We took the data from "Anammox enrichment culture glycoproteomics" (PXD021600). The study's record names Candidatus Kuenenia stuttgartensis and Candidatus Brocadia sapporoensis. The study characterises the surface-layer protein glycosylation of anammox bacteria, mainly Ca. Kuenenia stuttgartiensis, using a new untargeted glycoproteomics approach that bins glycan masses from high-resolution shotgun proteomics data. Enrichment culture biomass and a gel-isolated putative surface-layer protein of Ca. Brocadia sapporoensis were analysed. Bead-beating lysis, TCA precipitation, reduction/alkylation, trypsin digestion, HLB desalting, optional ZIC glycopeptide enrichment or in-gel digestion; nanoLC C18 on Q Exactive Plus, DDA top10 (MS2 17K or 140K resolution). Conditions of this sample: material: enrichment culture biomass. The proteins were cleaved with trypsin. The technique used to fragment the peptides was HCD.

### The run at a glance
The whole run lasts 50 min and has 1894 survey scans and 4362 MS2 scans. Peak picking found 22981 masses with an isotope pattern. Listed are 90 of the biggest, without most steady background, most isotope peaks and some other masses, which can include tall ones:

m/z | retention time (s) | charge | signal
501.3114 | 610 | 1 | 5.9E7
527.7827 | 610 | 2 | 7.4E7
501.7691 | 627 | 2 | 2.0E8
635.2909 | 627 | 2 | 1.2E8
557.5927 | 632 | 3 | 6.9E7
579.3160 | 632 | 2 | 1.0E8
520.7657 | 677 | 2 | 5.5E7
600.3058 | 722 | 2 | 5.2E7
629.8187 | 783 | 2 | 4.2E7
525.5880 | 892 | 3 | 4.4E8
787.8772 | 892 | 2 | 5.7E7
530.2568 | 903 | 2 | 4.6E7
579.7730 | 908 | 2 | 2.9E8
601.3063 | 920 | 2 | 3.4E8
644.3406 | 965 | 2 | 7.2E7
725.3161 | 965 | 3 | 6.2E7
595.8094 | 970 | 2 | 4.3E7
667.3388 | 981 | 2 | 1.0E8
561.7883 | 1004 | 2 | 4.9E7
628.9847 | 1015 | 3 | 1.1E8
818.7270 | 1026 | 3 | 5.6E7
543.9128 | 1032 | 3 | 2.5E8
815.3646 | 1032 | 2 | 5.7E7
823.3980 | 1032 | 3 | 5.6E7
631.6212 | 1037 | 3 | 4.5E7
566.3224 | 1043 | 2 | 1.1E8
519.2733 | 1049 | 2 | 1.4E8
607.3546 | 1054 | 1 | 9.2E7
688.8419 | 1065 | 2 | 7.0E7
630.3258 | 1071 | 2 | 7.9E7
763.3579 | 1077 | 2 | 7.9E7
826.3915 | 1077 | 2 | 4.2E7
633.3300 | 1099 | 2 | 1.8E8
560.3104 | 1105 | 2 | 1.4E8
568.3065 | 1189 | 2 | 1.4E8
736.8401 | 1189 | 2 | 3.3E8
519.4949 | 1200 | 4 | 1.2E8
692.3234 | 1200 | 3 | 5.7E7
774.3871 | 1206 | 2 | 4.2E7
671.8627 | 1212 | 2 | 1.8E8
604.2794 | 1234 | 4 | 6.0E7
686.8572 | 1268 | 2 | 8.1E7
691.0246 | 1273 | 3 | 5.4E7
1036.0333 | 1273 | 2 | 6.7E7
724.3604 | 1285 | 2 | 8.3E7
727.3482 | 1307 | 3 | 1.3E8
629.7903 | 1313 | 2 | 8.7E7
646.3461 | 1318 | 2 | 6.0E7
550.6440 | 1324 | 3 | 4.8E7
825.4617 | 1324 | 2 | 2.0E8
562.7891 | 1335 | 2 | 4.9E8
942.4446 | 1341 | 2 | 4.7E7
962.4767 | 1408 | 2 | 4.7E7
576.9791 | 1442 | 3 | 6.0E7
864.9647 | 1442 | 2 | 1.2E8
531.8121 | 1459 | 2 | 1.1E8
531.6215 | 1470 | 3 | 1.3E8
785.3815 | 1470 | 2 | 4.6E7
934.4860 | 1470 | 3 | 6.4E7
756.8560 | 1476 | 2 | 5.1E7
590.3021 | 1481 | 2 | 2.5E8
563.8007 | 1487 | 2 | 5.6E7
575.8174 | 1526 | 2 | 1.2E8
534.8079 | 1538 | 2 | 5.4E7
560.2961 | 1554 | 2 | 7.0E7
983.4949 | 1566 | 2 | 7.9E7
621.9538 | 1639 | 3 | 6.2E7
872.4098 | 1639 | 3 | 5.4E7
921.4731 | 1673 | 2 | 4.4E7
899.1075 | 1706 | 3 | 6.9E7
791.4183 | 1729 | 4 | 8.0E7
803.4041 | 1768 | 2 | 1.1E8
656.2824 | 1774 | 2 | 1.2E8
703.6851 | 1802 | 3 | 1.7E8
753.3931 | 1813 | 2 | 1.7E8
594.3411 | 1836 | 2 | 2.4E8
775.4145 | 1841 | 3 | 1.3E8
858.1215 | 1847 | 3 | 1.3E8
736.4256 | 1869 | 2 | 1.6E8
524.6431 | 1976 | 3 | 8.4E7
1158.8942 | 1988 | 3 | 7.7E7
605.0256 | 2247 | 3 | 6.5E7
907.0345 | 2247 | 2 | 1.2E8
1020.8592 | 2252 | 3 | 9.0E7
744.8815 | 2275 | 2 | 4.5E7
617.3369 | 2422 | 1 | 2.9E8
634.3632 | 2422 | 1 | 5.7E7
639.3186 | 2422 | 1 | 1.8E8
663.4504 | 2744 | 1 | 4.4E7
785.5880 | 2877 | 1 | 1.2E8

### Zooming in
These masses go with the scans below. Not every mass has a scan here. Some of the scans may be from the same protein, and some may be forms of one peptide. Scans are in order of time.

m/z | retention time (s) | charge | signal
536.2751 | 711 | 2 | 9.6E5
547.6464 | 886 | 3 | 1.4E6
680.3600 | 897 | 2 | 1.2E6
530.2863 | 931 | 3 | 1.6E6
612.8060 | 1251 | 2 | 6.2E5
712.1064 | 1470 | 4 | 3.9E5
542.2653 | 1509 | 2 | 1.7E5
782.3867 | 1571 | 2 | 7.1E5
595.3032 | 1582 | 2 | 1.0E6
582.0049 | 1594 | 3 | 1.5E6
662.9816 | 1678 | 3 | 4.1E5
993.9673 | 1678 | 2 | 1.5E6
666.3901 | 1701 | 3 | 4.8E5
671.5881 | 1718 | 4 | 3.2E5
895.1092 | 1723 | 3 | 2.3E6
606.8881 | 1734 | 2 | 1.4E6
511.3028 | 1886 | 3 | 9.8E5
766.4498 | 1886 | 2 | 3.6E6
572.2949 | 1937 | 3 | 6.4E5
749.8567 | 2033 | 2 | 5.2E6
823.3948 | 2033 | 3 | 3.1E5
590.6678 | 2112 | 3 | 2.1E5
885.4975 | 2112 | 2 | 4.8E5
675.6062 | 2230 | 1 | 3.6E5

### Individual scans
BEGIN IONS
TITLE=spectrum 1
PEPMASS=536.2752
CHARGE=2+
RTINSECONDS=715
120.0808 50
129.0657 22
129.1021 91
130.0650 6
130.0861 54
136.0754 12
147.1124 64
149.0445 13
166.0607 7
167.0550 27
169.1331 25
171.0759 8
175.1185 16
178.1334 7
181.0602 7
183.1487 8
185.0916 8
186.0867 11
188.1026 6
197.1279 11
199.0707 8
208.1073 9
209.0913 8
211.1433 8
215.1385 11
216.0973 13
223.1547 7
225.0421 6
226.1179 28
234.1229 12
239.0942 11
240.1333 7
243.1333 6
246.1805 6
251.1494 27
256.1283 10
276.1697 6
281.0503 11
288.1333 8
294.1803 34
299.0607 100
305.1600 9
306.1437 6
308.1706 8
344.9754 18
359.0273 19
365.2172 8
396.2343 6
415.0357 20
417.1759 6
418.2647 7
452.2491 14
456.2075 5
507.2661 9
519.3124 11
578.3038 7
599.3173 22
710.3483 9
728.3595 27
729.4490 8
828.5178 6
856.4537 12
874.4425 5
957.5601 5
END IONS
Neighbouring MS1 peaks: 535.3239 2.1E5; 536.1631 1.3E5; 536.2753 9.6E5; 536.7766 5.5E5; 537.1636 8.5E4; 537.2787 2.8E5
Potential peptides:
#1 TNKEFSAFK, almost certain
Fragment annotation: 147.1124 is y1 | 294.1803 is y2 | 365.2172 is y3 | 452.2491 is y4 | 599.3173 is y5 | 728.3595 is y6 | 856.4537 is y7 | 216.0973 is b2 | 129.1021 is y1-H2O | 130.0861 is y1-NH3 | 276.1697 is y2-H2O | 710.3483 is y6-H2O | 199.0707 is b2-NH3 | 456.2075 is b4-NH3 | 188.1026 is a2 | 288.1333 is internal FSA-H2O | 306.1437 is internal FSA | 120.0808 is imm F

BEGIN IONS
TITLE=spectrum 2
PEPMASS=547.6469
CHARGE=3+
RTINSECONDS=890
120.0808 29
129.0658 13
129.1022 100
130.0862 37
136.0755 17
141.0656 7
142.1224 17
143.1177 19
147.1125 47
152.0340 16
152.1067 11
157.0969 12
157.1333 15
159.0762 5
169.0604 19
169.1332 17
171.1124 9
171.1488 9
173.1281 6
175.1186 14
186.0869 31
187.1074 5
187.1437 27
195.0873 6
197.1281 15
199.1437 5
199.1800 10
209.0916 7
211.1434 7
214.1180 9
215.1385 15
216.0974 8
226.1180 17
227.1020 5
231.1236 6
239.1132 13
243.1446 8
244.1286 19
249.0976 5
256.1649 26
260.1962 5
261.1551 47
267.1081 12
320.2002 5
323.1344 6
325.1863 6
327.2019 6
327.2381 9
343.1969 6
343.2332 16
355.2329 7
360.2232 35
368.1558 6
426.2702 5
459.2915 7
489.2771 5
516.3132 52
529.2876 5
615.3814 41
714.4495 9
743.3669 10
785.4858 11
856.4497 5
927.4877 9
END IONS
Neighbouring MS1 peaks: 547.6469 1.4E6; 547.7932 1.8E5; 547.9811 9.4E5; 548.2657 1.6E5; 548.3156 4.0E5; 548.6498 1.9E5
Potential peptides:
#1 LTNNKDGIAVVGVVNK, almost certain
Fragment annotation: 147.1125 is y1 | 261.1551 is y2 | 360.2232 is y3 | 459.2915 is y4 | 516.3132 is y5 | 615.3814 is y6 | 714.4495 is y7 | 785.4858 is y8 | 215.1385 is b2 | 743.3669 is b7 | 856.4497 is b8 | 927.4877 is b9 | 129.1022 is y1-H2O | 130.0862 is y1-NH3 | 243.1446 is y2-H2O | 244.1286 is y2-NH3 | 343.1969 is y3-NH3 | 197.1281 is b2-H2O | 187.1437 is a2 | 256.1649 is internal VVG | 327.2019 is internal AVVG | 355.2329 is internal VVGV

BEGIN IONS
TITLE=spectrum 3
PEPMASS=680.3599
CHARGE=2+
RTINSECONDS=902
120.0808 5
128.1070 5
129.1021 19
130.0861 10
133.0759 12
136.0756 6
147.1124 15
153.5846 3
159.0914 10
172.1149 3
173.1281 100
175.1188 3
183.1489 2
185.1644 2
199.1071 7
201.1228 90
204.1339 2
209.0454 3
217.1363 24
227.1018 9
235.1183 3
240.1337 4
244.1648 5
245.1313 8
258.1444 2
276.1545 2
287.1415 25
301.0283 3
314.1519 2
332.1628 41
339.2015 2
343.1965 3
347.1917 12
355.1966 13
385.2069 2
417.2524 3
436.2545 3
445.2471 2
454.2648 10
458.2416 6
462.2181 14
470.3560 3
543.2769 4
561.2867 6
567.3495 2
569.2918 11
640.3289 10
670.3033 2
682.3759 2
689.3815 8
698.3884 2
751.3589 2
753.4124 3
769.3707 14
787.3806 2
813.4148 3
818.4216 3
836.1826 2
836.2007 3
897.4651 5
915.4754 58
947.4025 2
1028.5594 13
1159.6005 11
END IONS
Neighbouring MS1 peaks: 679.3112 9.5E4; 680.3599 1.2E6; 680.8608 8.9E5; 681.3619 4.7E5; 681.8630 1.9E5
Potential peptides:
#1 SIMLPEKVDAEK, almost certain
Fragment annotation: 147.1124 is y1 | 276.1545 is y2 | 347.1917 is y3 | 462.2181 is y4 | 561.2867 is y5 | 689.3815 is y6 | 818.4216 is y7 | 915.4754 is y8 | 458.2416 is y8++ | 1028.5594 is y9 | 1159.6005 is y10 | 201.1228 is b2 | 332.1628 is b3 | 445.2471 is b4 | 129.1021 is y1-H2O | 130.0861 is y1-NH3 | 258.1444 is y2-H2O | 543.2769 is y5-H2O | 897.4651 is y8-H2O | 314.1519 is b3-H2O | 173.1281 is a2 | 417.2524 is a4 | 199.1071 is internal PE-CO | 217.1363 is internal IM-CO | 227.1018 is internal PE | 245.1313 is internal IM | 343.1965 is internal KVD | 355.1966 is internal PEK | 454.2648 is internal PEKV | 569.2918 is internal PEKVD | 640.3289 is internal PEKVDA

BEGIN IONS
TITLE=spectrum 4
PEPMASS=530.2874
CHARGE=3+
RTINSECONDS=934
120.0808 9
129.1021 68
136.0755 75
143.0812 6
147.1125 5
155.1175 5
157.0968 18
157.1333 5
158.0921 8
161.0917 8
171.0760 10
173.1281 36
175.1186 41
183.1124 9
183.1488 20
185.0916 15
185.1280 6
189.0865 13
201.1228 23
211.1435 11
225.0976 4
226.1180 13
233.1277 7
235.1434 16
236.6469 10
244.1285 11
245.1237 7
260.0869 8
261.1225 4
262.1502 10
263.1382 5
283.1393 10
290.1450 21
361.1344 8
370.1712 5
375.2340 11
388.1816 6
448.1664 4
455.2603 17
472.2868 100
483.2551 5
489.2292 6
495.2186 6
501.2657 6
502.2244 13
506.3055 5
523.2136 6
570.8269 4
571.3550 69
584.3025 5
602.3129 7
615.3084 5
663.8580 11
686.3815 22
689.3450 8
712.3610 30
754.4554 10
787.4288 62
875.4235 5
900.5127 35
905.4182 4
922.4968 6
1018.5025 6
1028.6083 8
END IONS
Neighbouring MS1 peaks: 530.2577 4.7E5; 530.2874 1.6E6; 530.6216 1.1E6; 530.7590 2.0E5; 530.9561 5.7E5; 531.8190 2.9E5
Potential peptides:
#1 ISTSGDKITDVPLSR, almost certain
Fragment annotation: 175.1186 is y1 | 262.1502 is y2 | 375.2340 is y3 | 472.2868 is y4 | 236.6469 is y4++ | 571.3550 is y5 | 686.3815 is y6 | 787.4288 is y7 | 900.5127 is y8 | 1028.6083 is y9 | 201.1228 is b2 | 689.3450 is b7 | 1018.5025 is b10 | 158.0921 is y1-NH3 | 245.1237 is y2-NH3 | 455.2603 is y4-NH3 | 183.1124 is b2-H2O | 173.1281 is a2 | 161.0917 is internal ST-CO | 171.0760 is internal ST-H2O | 183.1488 is internal PL-CO | 189.0865 is internal ST | 211.1435 is internal PL | 244.1285 is internal DK | 260.0869 is internal SGD | 361.1344 is internal TSGD | 388.1816 is internal SGDK
Likely also present: SPYPLPDDR (2+, m/z 530.26): 185.0916 is b2 | 290.1450 is y2 | 502.2244 is y4 | 615.3084 is y5 | 712.3610 is y6 | 875.4235 is y7

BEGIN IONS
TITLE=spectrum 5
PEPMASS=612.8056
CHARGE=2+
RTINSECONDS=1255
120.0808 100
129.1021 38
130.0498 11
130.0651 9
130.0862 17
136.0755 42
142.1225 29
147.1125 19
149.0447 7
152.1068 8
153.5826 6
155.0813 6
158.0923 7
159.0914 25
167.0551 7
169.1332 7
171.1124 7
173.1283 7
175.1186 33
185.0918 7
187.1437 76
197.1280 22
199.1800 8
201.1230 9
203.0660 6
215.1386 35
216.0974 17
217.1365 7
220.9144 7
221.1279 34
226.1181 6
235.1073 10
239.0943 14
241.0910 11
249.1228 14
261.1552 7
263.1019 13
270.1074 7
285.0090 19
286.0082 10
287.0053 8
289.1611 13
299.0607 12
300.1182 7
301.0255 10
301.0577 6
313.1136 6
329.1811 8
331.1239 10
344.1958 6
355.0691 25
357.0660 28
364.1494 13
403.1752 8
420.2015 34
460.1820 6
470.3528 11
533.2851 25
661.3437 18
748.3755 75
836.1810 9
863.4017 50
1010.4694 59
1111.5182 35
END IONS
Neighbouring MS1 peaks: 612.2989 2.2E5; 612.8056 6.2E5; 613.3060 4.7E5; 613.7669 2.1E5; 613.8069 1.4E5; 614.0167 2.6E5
Potential peptides:
#1 ITFDSQIMGGR, almost certain
Fragment annotation: 175.1186 is y1 | 289.1611 is y3 | 420.2015 is y4 | 533.2851 is y5 | 661.3437 is y6 | 748.3755 is y7 | 863.4017 is y8 | 1010.4694 is y9 | 1111.5182 is y10 | 215.1386 is b2 | 158.0923 is y1-NH3 | 403.1752 is y4-NH3 | 197.1280 is b2-H2O | 344.1958 is b3-H2O | 187.1437 is a2 | 203.0660 is internal DS | 216.0974 is internal SQ | 221.1279 is internal TF-CO | 235.1073 is internal FD-CO | 249.1228 is internal TF | 263.1019 is internal FD | 313.1136 is internal DSQ-H2O | 329.1811 is internal SQI | 331.1239 is internal DSQ | 364.1494 is internal TFD | 120.0808 is imm F

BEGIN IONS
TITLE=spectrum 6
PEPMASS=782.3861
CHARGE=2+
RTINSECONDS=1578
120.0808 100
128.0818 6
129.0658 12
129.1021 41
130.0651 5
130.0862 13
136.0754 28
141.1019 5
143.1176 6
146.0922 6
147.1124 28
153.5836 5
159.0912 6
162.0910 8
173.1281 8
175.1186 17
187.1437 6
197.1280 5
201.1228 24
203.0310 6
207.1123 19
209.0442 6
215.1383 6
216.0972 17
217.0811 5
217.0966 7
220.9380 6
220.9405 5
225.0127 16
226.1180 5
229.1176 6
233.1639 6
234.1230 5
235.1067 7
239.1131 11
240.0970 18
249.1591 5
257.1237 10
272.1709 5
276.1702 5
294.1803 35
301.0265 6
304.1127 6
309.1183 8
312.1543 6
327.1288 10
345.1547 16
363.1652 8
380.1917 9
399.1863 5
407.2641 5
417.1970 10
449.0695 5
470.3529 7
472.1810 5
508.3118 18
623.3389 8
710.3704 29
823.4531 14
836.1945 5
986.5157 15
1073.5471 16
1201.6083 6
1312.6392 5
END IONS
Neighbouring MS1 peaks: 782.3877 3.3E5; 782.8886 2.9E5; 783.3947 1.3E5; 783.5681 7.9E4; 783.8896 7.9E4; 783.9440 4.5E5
Potential peptides:
#1 FSQQSYLSDTLFK, almost certain
Fragment annotation: 147.1124 is y1 | 294.1803 is y2 | 407.2641 is y3 | 508.3118 is y4 | 623.3389 is y5 | 710.3704 is y6 | 823.4531 is y7 | 986.5157 is y8 | 1073.5471 is y9 | 1201.6083 is y10 | 235.1067 is b2 | 363.1652 is b3 | 129.1021 is y1-H2O | 130.0862 is y1-NH3 | 276.1702 is y2-H2O | 1312.6392 is y11-NH3 | 217.0966 is b2-H2O | 345.1547 is b3-H2O | 207.1123 is a2 | 173.1281 is internal LS-CO | 187.1437 is internal TL-CO | 197.1280 is internal TL-H2O | 201.1228 is internal LS | 215.1383 is internal TL | 216.0972 is internal SQ | 217.0811 is internal DT | 257.1237 is internal QQ | 304.1127 is internal SDT | 417.1970 is internal LSDT | 120.0808 is imm F | 136.0754 is imm Y

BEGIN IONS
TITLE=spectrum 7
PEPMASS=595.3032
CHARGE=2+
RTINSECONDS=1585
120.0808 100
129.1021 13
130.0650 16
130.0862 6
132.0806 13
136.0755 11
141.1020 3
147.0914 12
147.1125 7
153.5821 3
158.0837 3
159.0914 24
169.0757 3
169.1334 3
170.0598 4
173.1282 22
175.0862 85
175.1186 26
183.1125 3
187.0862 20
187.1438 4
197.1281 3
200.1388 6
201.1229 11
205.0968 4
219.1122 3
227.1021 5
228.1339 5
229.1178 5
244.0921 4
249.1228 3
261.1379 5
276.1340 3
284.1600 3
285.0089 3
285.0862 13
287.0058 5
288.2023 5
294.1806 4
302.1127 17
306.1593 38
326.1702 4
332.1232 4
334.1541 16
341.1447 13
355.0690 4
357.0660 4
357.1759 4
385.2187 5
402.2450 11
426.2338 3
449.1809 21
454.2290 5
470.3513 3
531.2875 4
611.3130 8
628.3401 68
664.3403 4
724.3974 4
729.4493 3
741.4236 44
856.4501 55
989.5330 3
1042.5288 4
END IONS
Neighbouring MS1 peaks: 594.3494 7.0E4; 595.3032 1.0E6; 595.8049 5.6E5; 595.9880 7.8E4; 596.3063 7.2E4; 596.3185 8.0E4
Potential peptides:
#1 FWDLPENIR, almost certain
Fragment annotation: 175.1186 is y1 | 288.2023 is y2 | 402.2450 is y3 | 531.2875 is y4 | 628.3401 is y5 | 741.4236 is y6 | 856.4501 is y7 | 1042.5288 is y8 | 334.1541 is b2 | 449.1809 is b3 | 385.2187 is y3-NH3 | 611.3130 is y5-NH3 | 724.3974 is y6-NH3 | 306.1593 is a2 | 200.1388 is internal NI-CO | 201.1229 is internal DL-CO | 227.1021 is internal PE | 228.1339 is internal NI | 229.1178 is internal DL | 244.0921 is internal EN | 302.1127 is internal WD | 326.1702 is internal DLP | 341.1447 is internal PEN | 357.1759 is internal ENI | 454.2290 is internal LPEN | 120.0808 is imm F | 159.0914 is imm W

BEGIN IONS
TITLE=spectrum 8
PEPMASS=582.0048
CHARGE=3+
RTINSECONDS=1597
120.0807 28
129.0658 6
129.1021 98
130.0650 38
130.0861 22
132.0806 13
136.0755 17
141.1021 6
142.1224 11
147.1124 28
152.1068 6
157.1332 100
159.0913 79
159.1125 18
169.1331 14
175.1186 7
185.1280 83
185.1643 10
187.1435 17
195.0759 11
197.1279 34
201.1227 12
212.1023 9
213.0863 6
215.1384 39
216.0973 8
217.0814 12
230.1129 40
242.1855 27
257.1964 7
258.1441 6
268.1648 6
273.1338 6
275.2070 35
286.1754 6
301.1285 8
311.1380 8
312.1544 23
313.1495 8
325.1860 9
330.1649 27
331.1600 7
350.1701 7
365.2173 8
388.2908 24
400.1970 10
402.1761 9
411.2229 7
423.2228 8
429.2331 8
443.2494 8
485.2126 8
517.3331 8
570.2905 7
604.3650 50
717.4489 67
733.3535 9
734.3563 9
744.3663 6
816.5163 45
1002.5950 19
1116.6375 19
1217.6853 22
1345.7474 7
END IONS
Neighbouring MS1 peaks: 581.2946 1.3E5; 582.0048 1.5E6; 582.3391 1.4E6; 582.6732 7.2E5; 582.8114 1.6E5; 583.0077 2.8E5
Potential peptides:
#1 LALTQTNWVISELKK, almost certain
Fragment annotation: 147.1124 is y1 | 275.2070 is y2 | 388.2908 is y3 | 517.3331 is y4 | 604.3650 is y5 | 717.4489 is y6 | 816.5163 is y7 | 1002.5950 is y8 | 1116.6375 is y9 | 1217.6853 is y10 | 1345.7474 is y11 | 185.1280 is b2 | 129.1021 is y1-H2O | 130.0861 is y1-NH3 | 257.1964 is y2-H2O | 157.1332 is a2 | 187.1435 is internal LT-CO | 197.1279 is internal LT-H2O | 201.1227 is internal IS | 212.1023 is internal TQ-H2O | 215.1384 is internal LT | 216.0973 is internal TN | 217.0814 is internal SE | 230.1129 is internal TQ | 242.1855 is internal LK | 268.1648 is internal ALT-H2O | 273.1338 is internal NW-CO | 286.1754 is internal ALT | 301.1285 is internal NW | 312.1544 is internal ISE-H2O | 313.1495 is internal TQT-H2O | 330.1649 is internal ISE | 331.1600 is internal TQT | 400.1970 is internal NWV | 402.1761 is internal TNW | 429.2331 is internal VISE | 443.2494 is internal ISEL | 159.0913 is imm W

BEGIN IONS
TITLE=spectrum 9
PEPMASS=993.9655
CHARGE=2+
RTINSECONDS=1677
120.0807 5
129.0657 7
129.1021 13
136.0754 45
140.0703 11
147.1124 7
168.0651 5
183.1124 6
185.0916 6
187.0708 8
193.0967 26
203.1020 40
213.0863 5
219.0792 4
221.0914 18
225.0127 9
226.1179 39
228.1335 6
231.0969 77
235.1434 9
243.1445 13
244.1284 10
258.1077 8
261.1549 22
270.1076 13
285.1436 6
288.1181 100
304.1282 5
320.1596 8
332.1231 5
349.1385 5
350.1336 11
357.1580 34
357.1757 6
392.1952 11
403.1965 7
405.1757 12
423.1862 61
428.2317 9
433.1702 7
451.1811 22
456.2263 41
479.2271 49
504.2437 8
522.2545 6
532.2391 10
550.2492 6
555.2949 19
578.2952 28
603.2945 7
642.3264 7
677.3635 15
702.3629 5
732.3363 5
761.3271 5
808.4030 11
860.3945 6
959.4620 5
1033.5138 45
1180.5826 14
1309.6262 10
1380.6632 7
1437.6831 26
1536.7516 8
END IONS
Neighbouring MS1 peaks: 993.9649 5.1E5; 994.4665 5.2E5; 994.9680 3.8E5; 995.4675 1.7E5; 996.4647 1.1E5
Potential peptides:
#1 TEGYVGAEFPQMVVSMNK, almost certain
Fragment annotation: 147.1124 is y1 | 261.1549 is y2 | 392.1952 is y3 | 479.2271 is y4 | 578.2952 is y5 | 677.3635 is y6 | 808.4030 is y7 | 1033.5138 is y9 | 1180.5826 is y10 | 1309.6262 is y11 | 1380.6632 is y12 | 1437.6831 is y13 | 1536.7516 is y14 | 231.0969 is b2 | 288.1181 is b3 | 451.1811 is b4 | 550.2492 is b5 | 129.1021 is y1-H2O | 243.1445 is y2-H2O | 244.1284 is y2-NH3 | 213.0863 is b2-H2O | 270.1076 is b3-H2O | 433.1702 is b4-H2O | 532.2391 is b5-H2O | 203.1020 is a2 | 423.1862 is a4 | 522.2545 is a5 | 129.0657 is internal GA | 187.0708 is internal EG | 193.0967 is internal GY-CO | 219.0792 is internal SM | 221.0914 is internal GY | 226.1179 is internal PQ | 228.1335 is internal VGA | 258.1077 is internal GAE | 320.1596 is internal GYV | 332.1231 is internal EGY-H2O | 350.1336 is internal EGY | 357.1580 is internal PQM | 357.1757 is internal VGAE | 405.1757 is internal GAEF | 456.2263 is internal PQMV | 555.2949 is internal PQMVV | 642.3264 is internal PQMVVS | 120.0807 is imm F | 136.0754 is imm Y

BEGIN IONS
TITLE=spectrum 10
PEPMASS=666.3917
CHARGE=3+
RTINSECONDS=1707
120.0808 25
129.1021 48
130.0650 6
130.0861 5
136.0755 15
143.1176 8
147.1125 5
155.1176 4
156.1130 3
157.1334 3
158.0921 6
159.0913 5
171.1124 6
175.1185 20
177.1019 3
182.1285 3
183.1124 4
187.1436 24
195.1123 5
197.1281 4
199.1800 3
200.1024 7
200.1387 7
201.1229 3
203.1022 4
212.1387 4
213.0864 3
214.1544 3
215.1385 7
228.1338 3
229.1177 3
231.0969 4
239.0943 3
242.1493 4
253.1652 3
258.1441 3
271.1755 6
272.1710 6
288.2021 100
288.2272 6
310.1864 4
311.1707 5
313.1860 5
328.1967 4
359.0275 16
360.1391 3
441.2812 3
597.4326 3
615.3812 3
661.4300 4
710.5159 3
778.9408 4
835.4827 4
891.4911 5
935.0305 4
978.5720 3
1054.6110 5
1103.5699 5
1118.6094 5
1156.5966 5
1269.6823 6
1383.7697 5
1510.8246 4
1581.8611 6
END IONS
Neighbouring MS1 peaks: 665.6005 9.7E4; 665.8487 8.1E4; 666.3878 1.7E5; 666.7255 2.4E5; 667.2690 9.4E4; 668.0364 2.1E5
Potential peptides:
#1 KAQLLALRPDFEIVDLR, almost certain
Fragment annotation: 175.1185 is y1 | 288.2021 is y2 | 615.3812 is y5 | 891.4911 is y7 | 1103.5699 is y9 | 778.9408 is y13++ | 835.4827 is y14++ | 935.0305 is y16++ | 200.1387 is b2 | 328.1967 is b3 | 441.2812 is b4 | 158.0921 is y1-NH3 | 271.1755 is y2-NH3 | 182.1285 is b2-H2O | 183.1124 is b2-NH3 | 310.1864 is b3-H2O | 311.1707 is b3-NH3 | 212.1387 is b4-H2O++ | 200.1024 is internal AQ | 201.1229 is internal DL-CO | 213.0864 is internal PD | 214.1544 is internal QL-CO | 229.1177 is internal DL | 242.1493 is internal QL | 313.1860 is internal AQL | 120.0808 is imm F

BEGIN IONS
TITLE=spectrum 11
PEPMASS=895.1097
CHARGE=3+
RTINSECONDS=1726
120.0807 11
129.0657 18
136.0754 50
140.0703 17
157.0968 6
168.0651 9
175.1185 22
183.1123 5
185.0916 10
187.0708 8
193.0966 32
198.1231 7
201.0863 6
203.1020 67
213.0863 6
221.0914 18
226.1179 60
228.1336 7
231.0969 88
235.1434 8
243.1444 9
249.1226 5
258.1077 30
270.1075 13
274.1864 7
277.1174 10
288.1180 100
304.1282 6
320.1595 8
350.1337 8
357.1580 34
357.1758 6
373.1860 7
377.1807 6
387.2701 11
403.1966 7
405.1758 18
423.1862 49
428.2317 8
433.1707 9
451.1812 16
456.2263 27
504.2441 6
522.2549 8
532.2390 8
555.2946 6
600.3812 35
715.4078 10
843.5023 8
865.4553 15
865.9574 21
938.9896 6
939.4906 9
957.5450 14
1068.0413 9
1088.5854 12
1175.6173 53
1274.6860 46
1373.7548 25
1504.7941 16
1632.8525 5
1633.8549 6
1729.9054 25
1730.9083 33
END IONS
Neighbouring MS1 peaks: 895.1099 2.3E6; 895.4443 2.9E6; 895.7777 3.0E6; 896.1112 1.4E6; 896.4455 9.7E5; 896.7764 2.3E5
Compared with scan 9, this peptide measures about 696.39 Da heavier. Shared peaks include that scan's b2, b3 and b4. Shifted by that mass: that scan's y1 to 843.5023 (y7 here), y2 to 957.5450 (y8 here), y3 to 1088.5854 (y9 here), y4 to 1175.6173 (y10 here), y5 to 1274.6860 (y11 here).
Potential peptides:
#1 TEGYVGAEFPQMVVSMNKDNVIVR, almost certain
Fragment annotation: 175.1185 is y1 | 274.1864 is y2 | 387.2701 is y3 | 600.3812 is y5 | 715.4078 is y6 | 843.5023 is y7 | 957.5450 is y8 | 1088.5854 is y9 | 1175.6173 is y10 | 1274.6860 is y11 | 1373.7548 is y12 | 1504.7941 is y13 | 1632.8525 is y14 | 1729.9054 is y15 | 865.4553 is y15++ | 938.9896 is y16++ | 231.0969 is b2 | 288.1180 is b3 | 451.1812 is b4 | 213.0863 is b2-H2O | 270.1075 is b3-H2O | 433.1707 is b4-H2O | 532.2390 is b5-H2O | 203.1020 is a2 | 423.1862 is a4 | 129.0657 is internal GA | 157.0968 is internal VG | 187.0708 is internal EG | 193.0966 is internal GY-CO | 198.1231 is internal PQ-CO | 201.0863 is internal AE | 221.0914 is internal GY | 226.1179 is internal PQ | 228.1336 is internal VGA | 243.1444 is internal NK | 249.1226 is internal EF-CO | 258.1077 is internal GAE | 277.1174 is internal EF | 320.1595 is internal GYV | 350.1337 is internal EGY | 357.1580 is internal PQM | 357.1758 is internal VGAE | 373.1860 is internal FPQ | 377.1807 is internal GYVG | 405.1758 is internal GAEF | 456.2263 is internal PQMV | 555.2946 is internal PQMVV | 120.0807 is imm F | 136.0754 is imm Y | 865.9574 is y15++ isotope | 939.4906 is y16++ isotope | 1633.8549 is y14 isotope | 1730.9083 is y15 isotope

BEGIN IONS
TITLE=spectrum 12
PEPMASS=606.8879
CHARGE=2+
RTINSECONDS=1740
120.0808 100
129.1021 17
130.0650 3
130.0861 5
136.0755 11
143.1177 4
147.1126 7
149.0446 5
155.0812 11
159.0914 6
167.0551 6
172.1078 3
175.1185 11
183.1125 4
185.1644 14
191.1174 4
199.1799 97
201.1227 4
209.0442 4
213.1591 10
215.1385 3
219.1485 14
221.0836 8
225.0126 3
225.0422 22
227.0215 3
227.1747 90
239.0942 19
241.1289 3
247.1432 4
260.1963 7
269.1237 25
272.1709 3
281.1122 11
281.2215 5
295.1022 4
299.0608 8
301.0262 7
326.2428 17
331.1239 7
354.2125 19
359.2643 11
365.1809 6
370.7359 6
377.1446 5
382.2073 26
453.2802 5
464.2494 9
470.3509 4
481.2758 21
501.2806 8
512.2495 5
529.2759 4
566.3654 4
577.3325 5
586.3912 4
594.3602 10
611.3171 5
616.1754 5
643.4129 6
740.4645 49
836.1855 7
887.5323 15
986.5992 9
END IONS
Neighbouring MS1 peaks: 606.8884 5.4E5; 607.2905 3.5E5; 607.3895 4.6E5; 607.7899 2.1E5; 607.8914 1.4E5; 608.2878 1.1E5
Potential peptides:
#1 ILVFPGNIVLK, almost certain
Fragment annotation: 147.1126 is y1 | 260.1963 is y2 | 359.2643 is y3 | 586.3912 is y5 | 643.4129 is y6 | 740.4645 is y7 | 370.7359 is y7++ | 887.5323 is y8 | 986.5992 is y9 | 227.1747 is b2 | 326.2428 is b3 | 129.1021 is y1-H2O | 130.0861 is y1-NH3 | 199.1799 is a2 | 155.0812 is internal PG | 185.1644 is internal LV-CO | 213.1591 is internal LV | 219.1485 is internal VF-CO | 247.1432 is internal VF | 269.1237 is internal PGN | 382.2073 is internal PGNI | 481.2758 is internal PGNIV | 594.3602 is internal PGNIVL | 120.0808 is imm F

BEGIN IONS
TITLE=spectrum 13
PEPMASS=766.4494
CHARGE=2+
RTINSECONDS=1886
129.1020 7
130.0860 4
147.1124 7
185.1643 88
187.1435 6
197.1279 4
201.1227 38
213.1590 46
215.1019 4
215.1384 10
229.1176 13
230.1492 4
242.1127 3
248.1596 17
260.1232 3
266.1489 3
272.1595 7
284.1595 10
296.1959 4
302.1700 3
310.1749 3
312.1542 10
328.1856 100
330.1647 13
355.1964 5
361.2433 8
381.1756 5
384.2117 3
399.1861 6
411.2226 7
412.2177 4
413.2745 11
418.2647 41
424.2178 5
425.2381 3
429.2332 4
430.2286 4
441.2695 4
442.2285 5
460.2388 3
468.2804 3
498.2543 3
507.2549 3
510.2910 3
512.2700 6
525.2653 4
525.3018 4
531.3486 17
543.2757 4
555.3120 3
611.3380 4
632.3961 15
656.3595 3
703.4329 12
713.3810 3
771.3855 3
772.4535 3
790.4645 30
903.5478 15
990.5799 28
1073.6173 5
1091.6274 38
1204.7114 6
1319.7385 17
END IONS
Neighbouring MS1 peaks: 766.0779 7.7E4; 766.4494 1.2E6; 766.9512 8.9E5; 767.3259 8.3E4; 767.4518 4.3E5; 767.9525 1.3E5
Potential peptides:
#1 LVDITSLSATIGLTK, almost certain
Fragment annotation: 147.1124 is y1 | 248.1596 is y2 | 361.2433 is y3 | 418.2647 is y4 | 531.3486 is y5 | 632.3961 is y6 | 703.4329 is y7 | 790.4645 is y8 | 903.5478 is y9 | 990.5799 is y10 | 1091.6274 is y11 | 1204.7114 is y12 | 1319.7385 is y13 | 213.1590 is b2 | 328.1856 is b3 | 441.2695 is b4 | 129.1020 is y1-H2O | 130.0860 is y1-NH3 | 230.1492 is y2-H2O | 772.4535 is y8-H2O | 1073.6173 is y11-H2O | 310.1749 is b3-H2O | 611.3380 is b6-H2O | 185.1643 is a2 | 413.2745 is a4 | 187.1435 is internal IT-CO | 197.1279 is internal IT-H2O | 201.1227 is internal SL | 215.1019 is internal VD | 215.1384 is internal IT | 229.1176 is internal DI | 242.1127 is internal SAT-H2O | 260.1232 is internal SAT | 272.1595 is internal LSA | 284.1595 is internal ITS-H2O | 302.1700 is internal ITS | 312.1542 is internal DIT-H2O | 330.1647 is internal DIT | 429.2332 is internal VDIT

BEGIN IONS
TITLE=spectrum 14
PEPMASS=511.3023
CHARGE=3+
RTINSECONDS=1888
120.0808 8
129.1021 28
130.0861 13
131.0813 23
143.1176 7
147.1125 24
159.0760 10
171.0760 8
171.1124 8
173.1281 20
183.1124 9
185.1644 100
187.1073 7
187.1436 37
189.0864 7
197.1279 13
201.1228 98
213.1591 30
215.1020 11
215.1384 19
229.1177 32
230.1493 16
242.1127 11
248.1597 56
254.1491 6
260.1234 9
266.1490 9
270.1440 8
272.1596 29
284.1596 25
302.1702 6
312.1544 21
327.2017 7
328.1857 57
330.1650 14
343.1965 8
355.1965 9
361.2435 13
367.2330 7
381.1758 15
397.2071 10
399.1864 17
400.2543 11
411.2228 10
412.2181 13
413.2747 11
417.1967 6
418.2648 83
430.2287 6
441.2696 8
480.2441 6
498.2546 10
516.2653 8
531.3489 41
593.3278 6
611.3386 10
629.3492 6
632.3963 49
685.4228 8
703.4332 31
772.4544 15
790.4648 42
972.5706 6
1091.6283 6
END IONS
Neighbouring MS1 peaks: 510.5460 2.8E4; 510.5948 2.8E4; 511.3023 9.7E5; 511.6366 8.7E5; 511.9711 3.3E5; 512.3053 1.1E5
The same neutral mass as scan 13, at another charge and at about the same time. Shared peaks include that scan's y2, y3, y4, y5, y6, y7, y8 and y11.
Potential peptides:
#1 LVDITSLSATIGLTK, almost certain
Fragment annotation: 147.1125 is y1 | 248.1597 is y2 | 361.2435 is y3 | 418.2648 is y4 | 531.3489 is y5 | 632.3963 is y6 | 703.4332 is y7 | 790.4648 is y8 | 1091.6283 is y11 | 213.1591 is b2 | 328.1857 is b3 | 441.2696 is b4 | 629.3492 is b6 | 129.1021 is y1-H2O | 130.0861 is y1-NH3 | 230.1493 is y2-H2O | 400.2543 is y4-H2O | 201.1228 is y4-NH3++ | 685.4228 is y7-H2O | 772.4544 is y8-H2O | 972.5706 is y10-H2O | 611.3386 is b6-H2O | 185.1644 is a2 | 413.2747 is a4 | 131.0813 is internal SA-CO | 143.1176 is internal IG-CO | 159.0760 is internal SA | 171.0760 is internal TS-H2O | 171.1124 is internal IG | 187.1073 is internal VD-CO | 187.1436 is internal IT-CO | 189.0864 is internal TS | 197.1279 is internal IT-H2O | 215.1020 is internal VD | 215.1384 is internal IT | 229.1177 is internal DI | 242.1127 is internal SAT-H2O | 254.1491 is internal LSA-H2O | 260.1234 is internal SAT | 272.1596 is internal LSA | 284.1596 is internal ITS-H2O | 302.1702 is internal ITS | 312.1544 is internal DIT-H2O | 330.1650 is internal DIT | 343.1965 is internal ATIG | 417.1967 is internal DITS

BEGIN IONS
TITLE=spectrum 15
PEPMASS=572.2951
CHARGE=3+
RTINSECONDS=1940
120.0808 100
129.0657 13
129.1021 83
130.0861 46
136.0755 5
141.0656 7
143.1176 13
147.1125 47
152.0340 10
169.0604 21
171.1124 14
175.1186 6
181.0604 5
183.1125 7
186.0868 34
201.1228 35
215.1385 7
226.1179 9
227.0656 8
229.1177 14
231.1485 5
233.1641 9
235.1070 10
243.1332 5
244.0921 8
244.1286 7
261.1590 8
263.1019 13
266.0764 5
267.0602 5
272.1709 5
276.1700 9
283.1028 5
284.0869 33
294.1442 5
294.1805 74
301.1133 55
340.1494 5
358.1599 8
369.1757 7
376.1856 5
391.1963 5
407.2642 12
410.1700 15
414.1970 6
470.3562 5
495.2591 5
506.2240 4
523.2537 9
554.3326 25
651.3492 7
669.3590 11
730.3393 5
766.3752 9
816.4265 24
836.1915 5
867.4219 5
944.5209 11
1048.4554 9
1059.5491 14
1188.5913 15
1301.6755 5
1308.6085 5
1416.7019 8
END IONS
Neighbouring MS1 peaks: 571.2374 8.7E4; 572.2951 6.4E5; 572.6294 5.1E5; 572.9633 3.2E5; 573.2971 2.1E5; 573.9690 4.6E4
Potential peptides:
#1 IGQDLEDKFDFLFK, almost certain
Fragment annotation: 147.1125 is y1 | 294.1805 is y2 | 407.2642 is y3 | 554.3326 is y4 | 669.3590 is y5 | 816.4265 is y6 | 944.5209 is y7 | 1059.5491 is y8 | 1188.5913 is y9 | 1301.6755 is y10 | 1416.7019 is y11 | 171.1124 is b2 | 414.1970 is b4 | 1308.6085 is b11 | 129.1021 is y1-H2O | 130.0861 is y1-NH3 | 276.1700 is y2-H2O | 143.1176 is a2 | 186.0868 is internal GQ | 201.1228 is internal DL-CO | 215.1385 is internal LE-CO | 229.1177 is internal DL | 233.1641 is internal FL-CO | 235.1070 is internal FD-CO | 243.1332 is internal LE | 244.0921 is internal QD | 244.1286 is internal DK | 261.1590 is internal FL | 263.1019 is internal FD | 301.1133 is internal GQD | 340.1494 is internal DLE-H2O | 358.1599 is internal DLE | 376.1856 is internal DFL | 391.1963 is internal DKF | 410.1700 is internal FDF | 506.2240 is internal DKFD | 523.2537 is internal FDFL | 120.0808 is imm F

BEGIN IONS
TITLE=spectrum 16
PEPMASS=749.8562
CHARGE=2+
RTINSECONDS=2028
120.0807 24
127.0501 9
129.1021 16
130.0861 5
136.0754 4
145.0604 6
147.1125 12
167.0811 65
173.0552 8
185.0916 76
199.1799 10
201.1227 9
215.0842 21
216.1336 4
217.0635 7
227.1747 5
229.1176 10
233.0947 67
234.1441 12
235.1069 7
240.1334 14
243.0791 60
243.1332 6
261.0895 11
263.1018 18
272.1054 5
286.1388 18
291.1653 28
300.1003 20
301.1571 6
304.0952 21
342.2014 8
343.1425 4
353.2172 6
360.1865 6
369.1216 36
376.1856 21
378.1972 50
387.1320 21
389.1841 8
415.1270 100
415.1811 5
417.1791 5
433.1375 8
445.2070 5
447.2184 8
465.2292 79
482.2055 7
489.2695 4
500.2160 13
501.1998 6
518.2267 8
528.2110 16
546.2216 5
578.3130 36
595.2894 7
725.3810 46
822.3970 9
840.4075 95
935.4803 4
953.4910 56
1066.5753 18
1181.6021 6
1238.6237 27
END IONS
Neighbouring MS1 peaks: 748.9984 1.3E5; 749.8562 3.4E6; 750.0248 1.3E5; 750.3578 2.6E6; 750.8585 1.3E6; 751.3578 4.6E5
Potential peptides:
#1 EMGDLIDFLSSGSK, almost certain
Fragment annotation: 147.1125 is y1 | 234.1441 is y2 | 291.1653 is y3 | 378.1972 is y4 | 465.2292 is y5 | 578.3130 is y6 | 725.3810 is y7 | 840.4075 is y8 | 953.4910 is y9 | 1066.5753 is y10 | 1181.6021 is y11 | 1238.6237 is y12 | 261.0895 is b2 | 433.1375 is b4 | 546.2216 is b5 | 129.1021 is y1-H2O | 130.0861 is y1-NH3 | 216.1336 is y2-H2O | 360.1865 is y4-H2O | 447.2184 is y5-H2O | 822.3970 is y8-H2O | 935.4803 is y9-H2O | 243.0791 is b2-H2O | 300.1003 is b3-H2O | 415.1270 is b4-H2O | 528.2110 is b5-H2O | 233.0947 is a2 | 518.2267 is a5 | 127.0501 is internal SG-H2O | 145.0604 is internal SG | 173.0552 is internal GD | 199.1799 is internal LI-CO | 201.1227 is internal LS | 227.1747 is internal LI | 229.1176 is internal DL | 235.1069 is internal DF-CO | 263.1018 is internal DF | 286.1388 is internal GDL | 304.0952 is internal MGD | 342.2014 is internal DLI | 376.1856 is internal IDF | 417.1791 is internal MGDL | 489.2695 is internal LIDF | 120.0807 is imm F

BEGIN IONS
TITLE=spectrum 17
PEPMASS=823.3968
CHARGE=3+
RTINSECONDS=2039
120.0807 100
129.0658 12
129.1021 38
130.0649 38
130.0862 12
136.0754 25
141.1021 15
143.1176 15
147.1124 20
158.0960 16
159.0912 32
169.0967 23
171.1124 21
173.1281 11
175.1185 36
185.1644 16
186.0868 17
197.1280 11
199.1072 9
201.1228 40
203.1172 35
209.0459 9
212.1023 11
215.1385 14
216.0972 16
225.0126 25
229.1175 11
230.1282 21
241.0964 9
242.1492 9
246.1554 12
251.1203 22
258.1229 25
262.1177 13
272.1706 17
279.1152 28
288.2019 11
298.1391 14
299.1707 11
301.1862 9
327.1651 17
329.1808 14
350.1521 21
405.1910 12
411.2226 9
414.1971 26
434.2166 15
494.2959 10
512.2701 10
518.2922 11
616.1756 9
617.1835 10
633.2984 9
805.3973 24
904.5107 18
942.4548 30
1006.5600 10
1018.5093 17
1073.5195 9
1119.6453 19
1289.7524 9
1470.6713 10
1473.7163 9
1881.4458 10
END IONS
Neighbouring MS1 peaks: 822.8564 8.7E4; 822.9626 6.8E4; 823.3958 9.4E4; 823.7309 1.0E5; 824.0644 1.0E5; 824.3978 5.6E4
Potential peptides:
#1 FMAVSSMLQETGIMGMHVTEIR, highly likely
Fragment annotation: 175.1185 is y1 | 288.2019 is y2 | 518.2922 is y4 | 1073.5195 is y9 | 1473.7163 is y13 | 279.1152 is b2 | 350.1521 is b3 | 251.1203 is a2 | 120.0807 is imm F

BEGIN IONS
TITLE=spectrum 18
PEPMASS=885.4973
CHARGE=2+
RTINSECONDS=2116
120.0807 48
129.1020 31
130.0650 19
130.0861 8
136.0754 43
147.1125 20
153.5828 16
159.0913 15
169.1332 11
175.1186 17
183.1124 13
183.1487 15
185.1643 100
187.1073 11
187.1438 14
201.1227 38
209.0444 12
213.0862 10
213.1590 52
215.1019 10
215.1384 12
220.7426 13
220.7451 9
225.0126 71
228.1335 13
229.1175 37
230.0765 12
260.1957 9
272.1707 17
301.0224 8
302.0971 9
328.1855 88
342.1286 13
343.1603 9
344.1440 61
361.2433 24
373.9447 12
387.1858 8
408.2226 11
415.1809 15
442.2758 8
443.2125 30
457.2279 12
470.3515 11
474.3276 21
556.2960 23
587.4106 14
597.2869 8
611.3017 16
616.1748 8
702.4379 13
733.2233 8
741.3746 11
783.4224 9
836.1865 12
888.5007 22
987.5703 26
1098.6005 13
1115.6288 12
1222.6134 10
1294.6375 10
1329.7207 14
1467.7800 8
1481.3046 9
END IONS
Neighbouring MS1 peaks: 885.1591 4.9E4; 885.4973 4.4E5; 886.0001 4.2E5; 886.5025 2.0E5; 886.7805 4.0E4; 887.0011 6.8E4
Potential peptides:
#1 VIDLDVQVADDILTIK, almost certain
Fragment annotation: 147.1125 is y1 | 260.1957 is y2 | 361.2433 is y3 | 474.3276 is y4 | 587.4106 is y5 | 702.4379 is y6 | 888.5007 is y8 | 987.5703 is y9 | 1115.6288 is y10 | 1329.7207 is y12 | 213.1590 is b2 | 328.1855 is b3 | 556.2960 is b5 | 783.4224 is b7 | 129.1020 is y1-H2O | 130.0861 is y1-NH3 | 1098.6005 is y10-NH3 | 185.1643 is a2 | 302.0971 is internal ADD | 343.1603 is internal DVQ | 344.1440 is internal DLD | 415.1809 is internal ADDI | 443.2125 is internal DLDV | 457.2279 is internal IDLD

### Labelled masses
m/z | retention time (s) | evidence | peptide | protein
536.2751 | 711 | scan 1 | TNKEFSAFK | Zinc ribbon domain protein (Q1PW64)
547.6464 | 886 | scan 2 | LTNNKDGIAVVGVVNK | Zinc ribbon domain protein (Q1PW64)
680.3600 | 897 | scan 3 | SIMLPEKVDAEK | hsp
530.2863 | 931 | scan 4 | ISTSGDKITDVPLSR | HemC
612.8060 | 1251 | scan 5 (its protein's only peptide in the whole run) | ITFDSQIMGGR | DUF433 domain-containing protein (Q1PW07) (rests on one peptide)
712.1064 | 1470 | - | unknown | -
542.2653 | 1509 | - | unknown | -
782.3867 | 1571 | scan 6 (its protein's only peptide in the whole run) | FSQQSYLSDTLFK | Mannose-6-phosphate isomerase (Q1Q7J3) (rests on one peptide)
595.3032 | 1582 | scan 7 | FWDLPENIR | fba
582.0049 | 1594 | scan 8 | LALTQTNWVISELKK | HemC
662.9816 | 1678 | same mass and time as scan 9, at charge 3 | TEGYVGAEFPQMVVSMNK | hsp
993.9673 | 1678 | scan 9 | TEGYVGAEFPQMVVSMNK | hsp
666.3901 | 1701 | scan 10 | KAQLLALRPDFEIVDLR | HemC
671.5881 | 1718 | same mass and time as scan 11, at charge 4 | TEGYVGAEFPQMVVSMNKDNVIVR | hsp
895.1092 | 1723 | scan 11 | TEGYVGAEFPQMVVSMNKDNVIVR | hsp
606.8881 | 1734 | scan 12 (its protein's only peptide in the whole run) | ILVFPGNIVLK | Retropepsin-like aspartic endopeptidase domain-containing protein (Q1Q3D4) (rests on one peptide)
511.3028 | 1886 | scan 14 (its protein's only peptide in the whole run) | LVDITSLSATIGLTK | acpP (rests on one peptide)
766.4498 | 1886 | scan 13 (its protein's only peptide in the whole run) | LVDITSLSATIGLTK | acpP (rests on one peptide)
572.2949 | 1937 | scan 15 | IGQDLEDKFDFLFK | fba
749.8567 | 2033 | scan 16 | EMGDLIDFLSSGSK | hsp
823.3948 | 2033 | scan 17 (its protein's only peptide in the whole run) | FMAVSSMLQETGIMGMHVTEIR | Nitrogen regulatory protein P-II (A0A2C9CKI9) (rests on one peptide)
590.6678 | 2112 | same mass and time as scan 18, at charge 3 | VIDLDVQVADDILTIK | hsp
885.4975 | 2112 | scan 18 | VIDLDVQVADDILTIK | hsp
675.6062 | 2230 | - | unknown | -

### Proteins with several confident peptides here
- Scans 1 and 2: 2 peptides of Zinc ribbon domain protein (KsCSTR_46720, Q1PW64, Kuenenia stuttgartiensis). These scans cover residues 86-94 and 182-197 of its 242 residues.
- Scans 3, 9, 11, 16 and 18: 5 peptides of Similar to small heat shock protein (hsp, Q1PVQ2, Kuenenia stuttgartiensis). These scans cover residues 21-58, 66-81 and 108-119 of its 149 residues.
- Scans 4, 8 and 10: 3 peptides of Porphobilinogen deaminase (HemC, Q1Q7D2, Kuenenia stuttgartiensis). These scans cover residues 19-33, 45-59 and 137-153 of its 319 residues.
- Scans 7 and 15: 2 peptides of Putative fructose-biphosphate aldolase (fba, Q1PYR9, Kuenenia stuttgartiensis). These scans cover residues 411-419 and 422-435 of its 462 residues.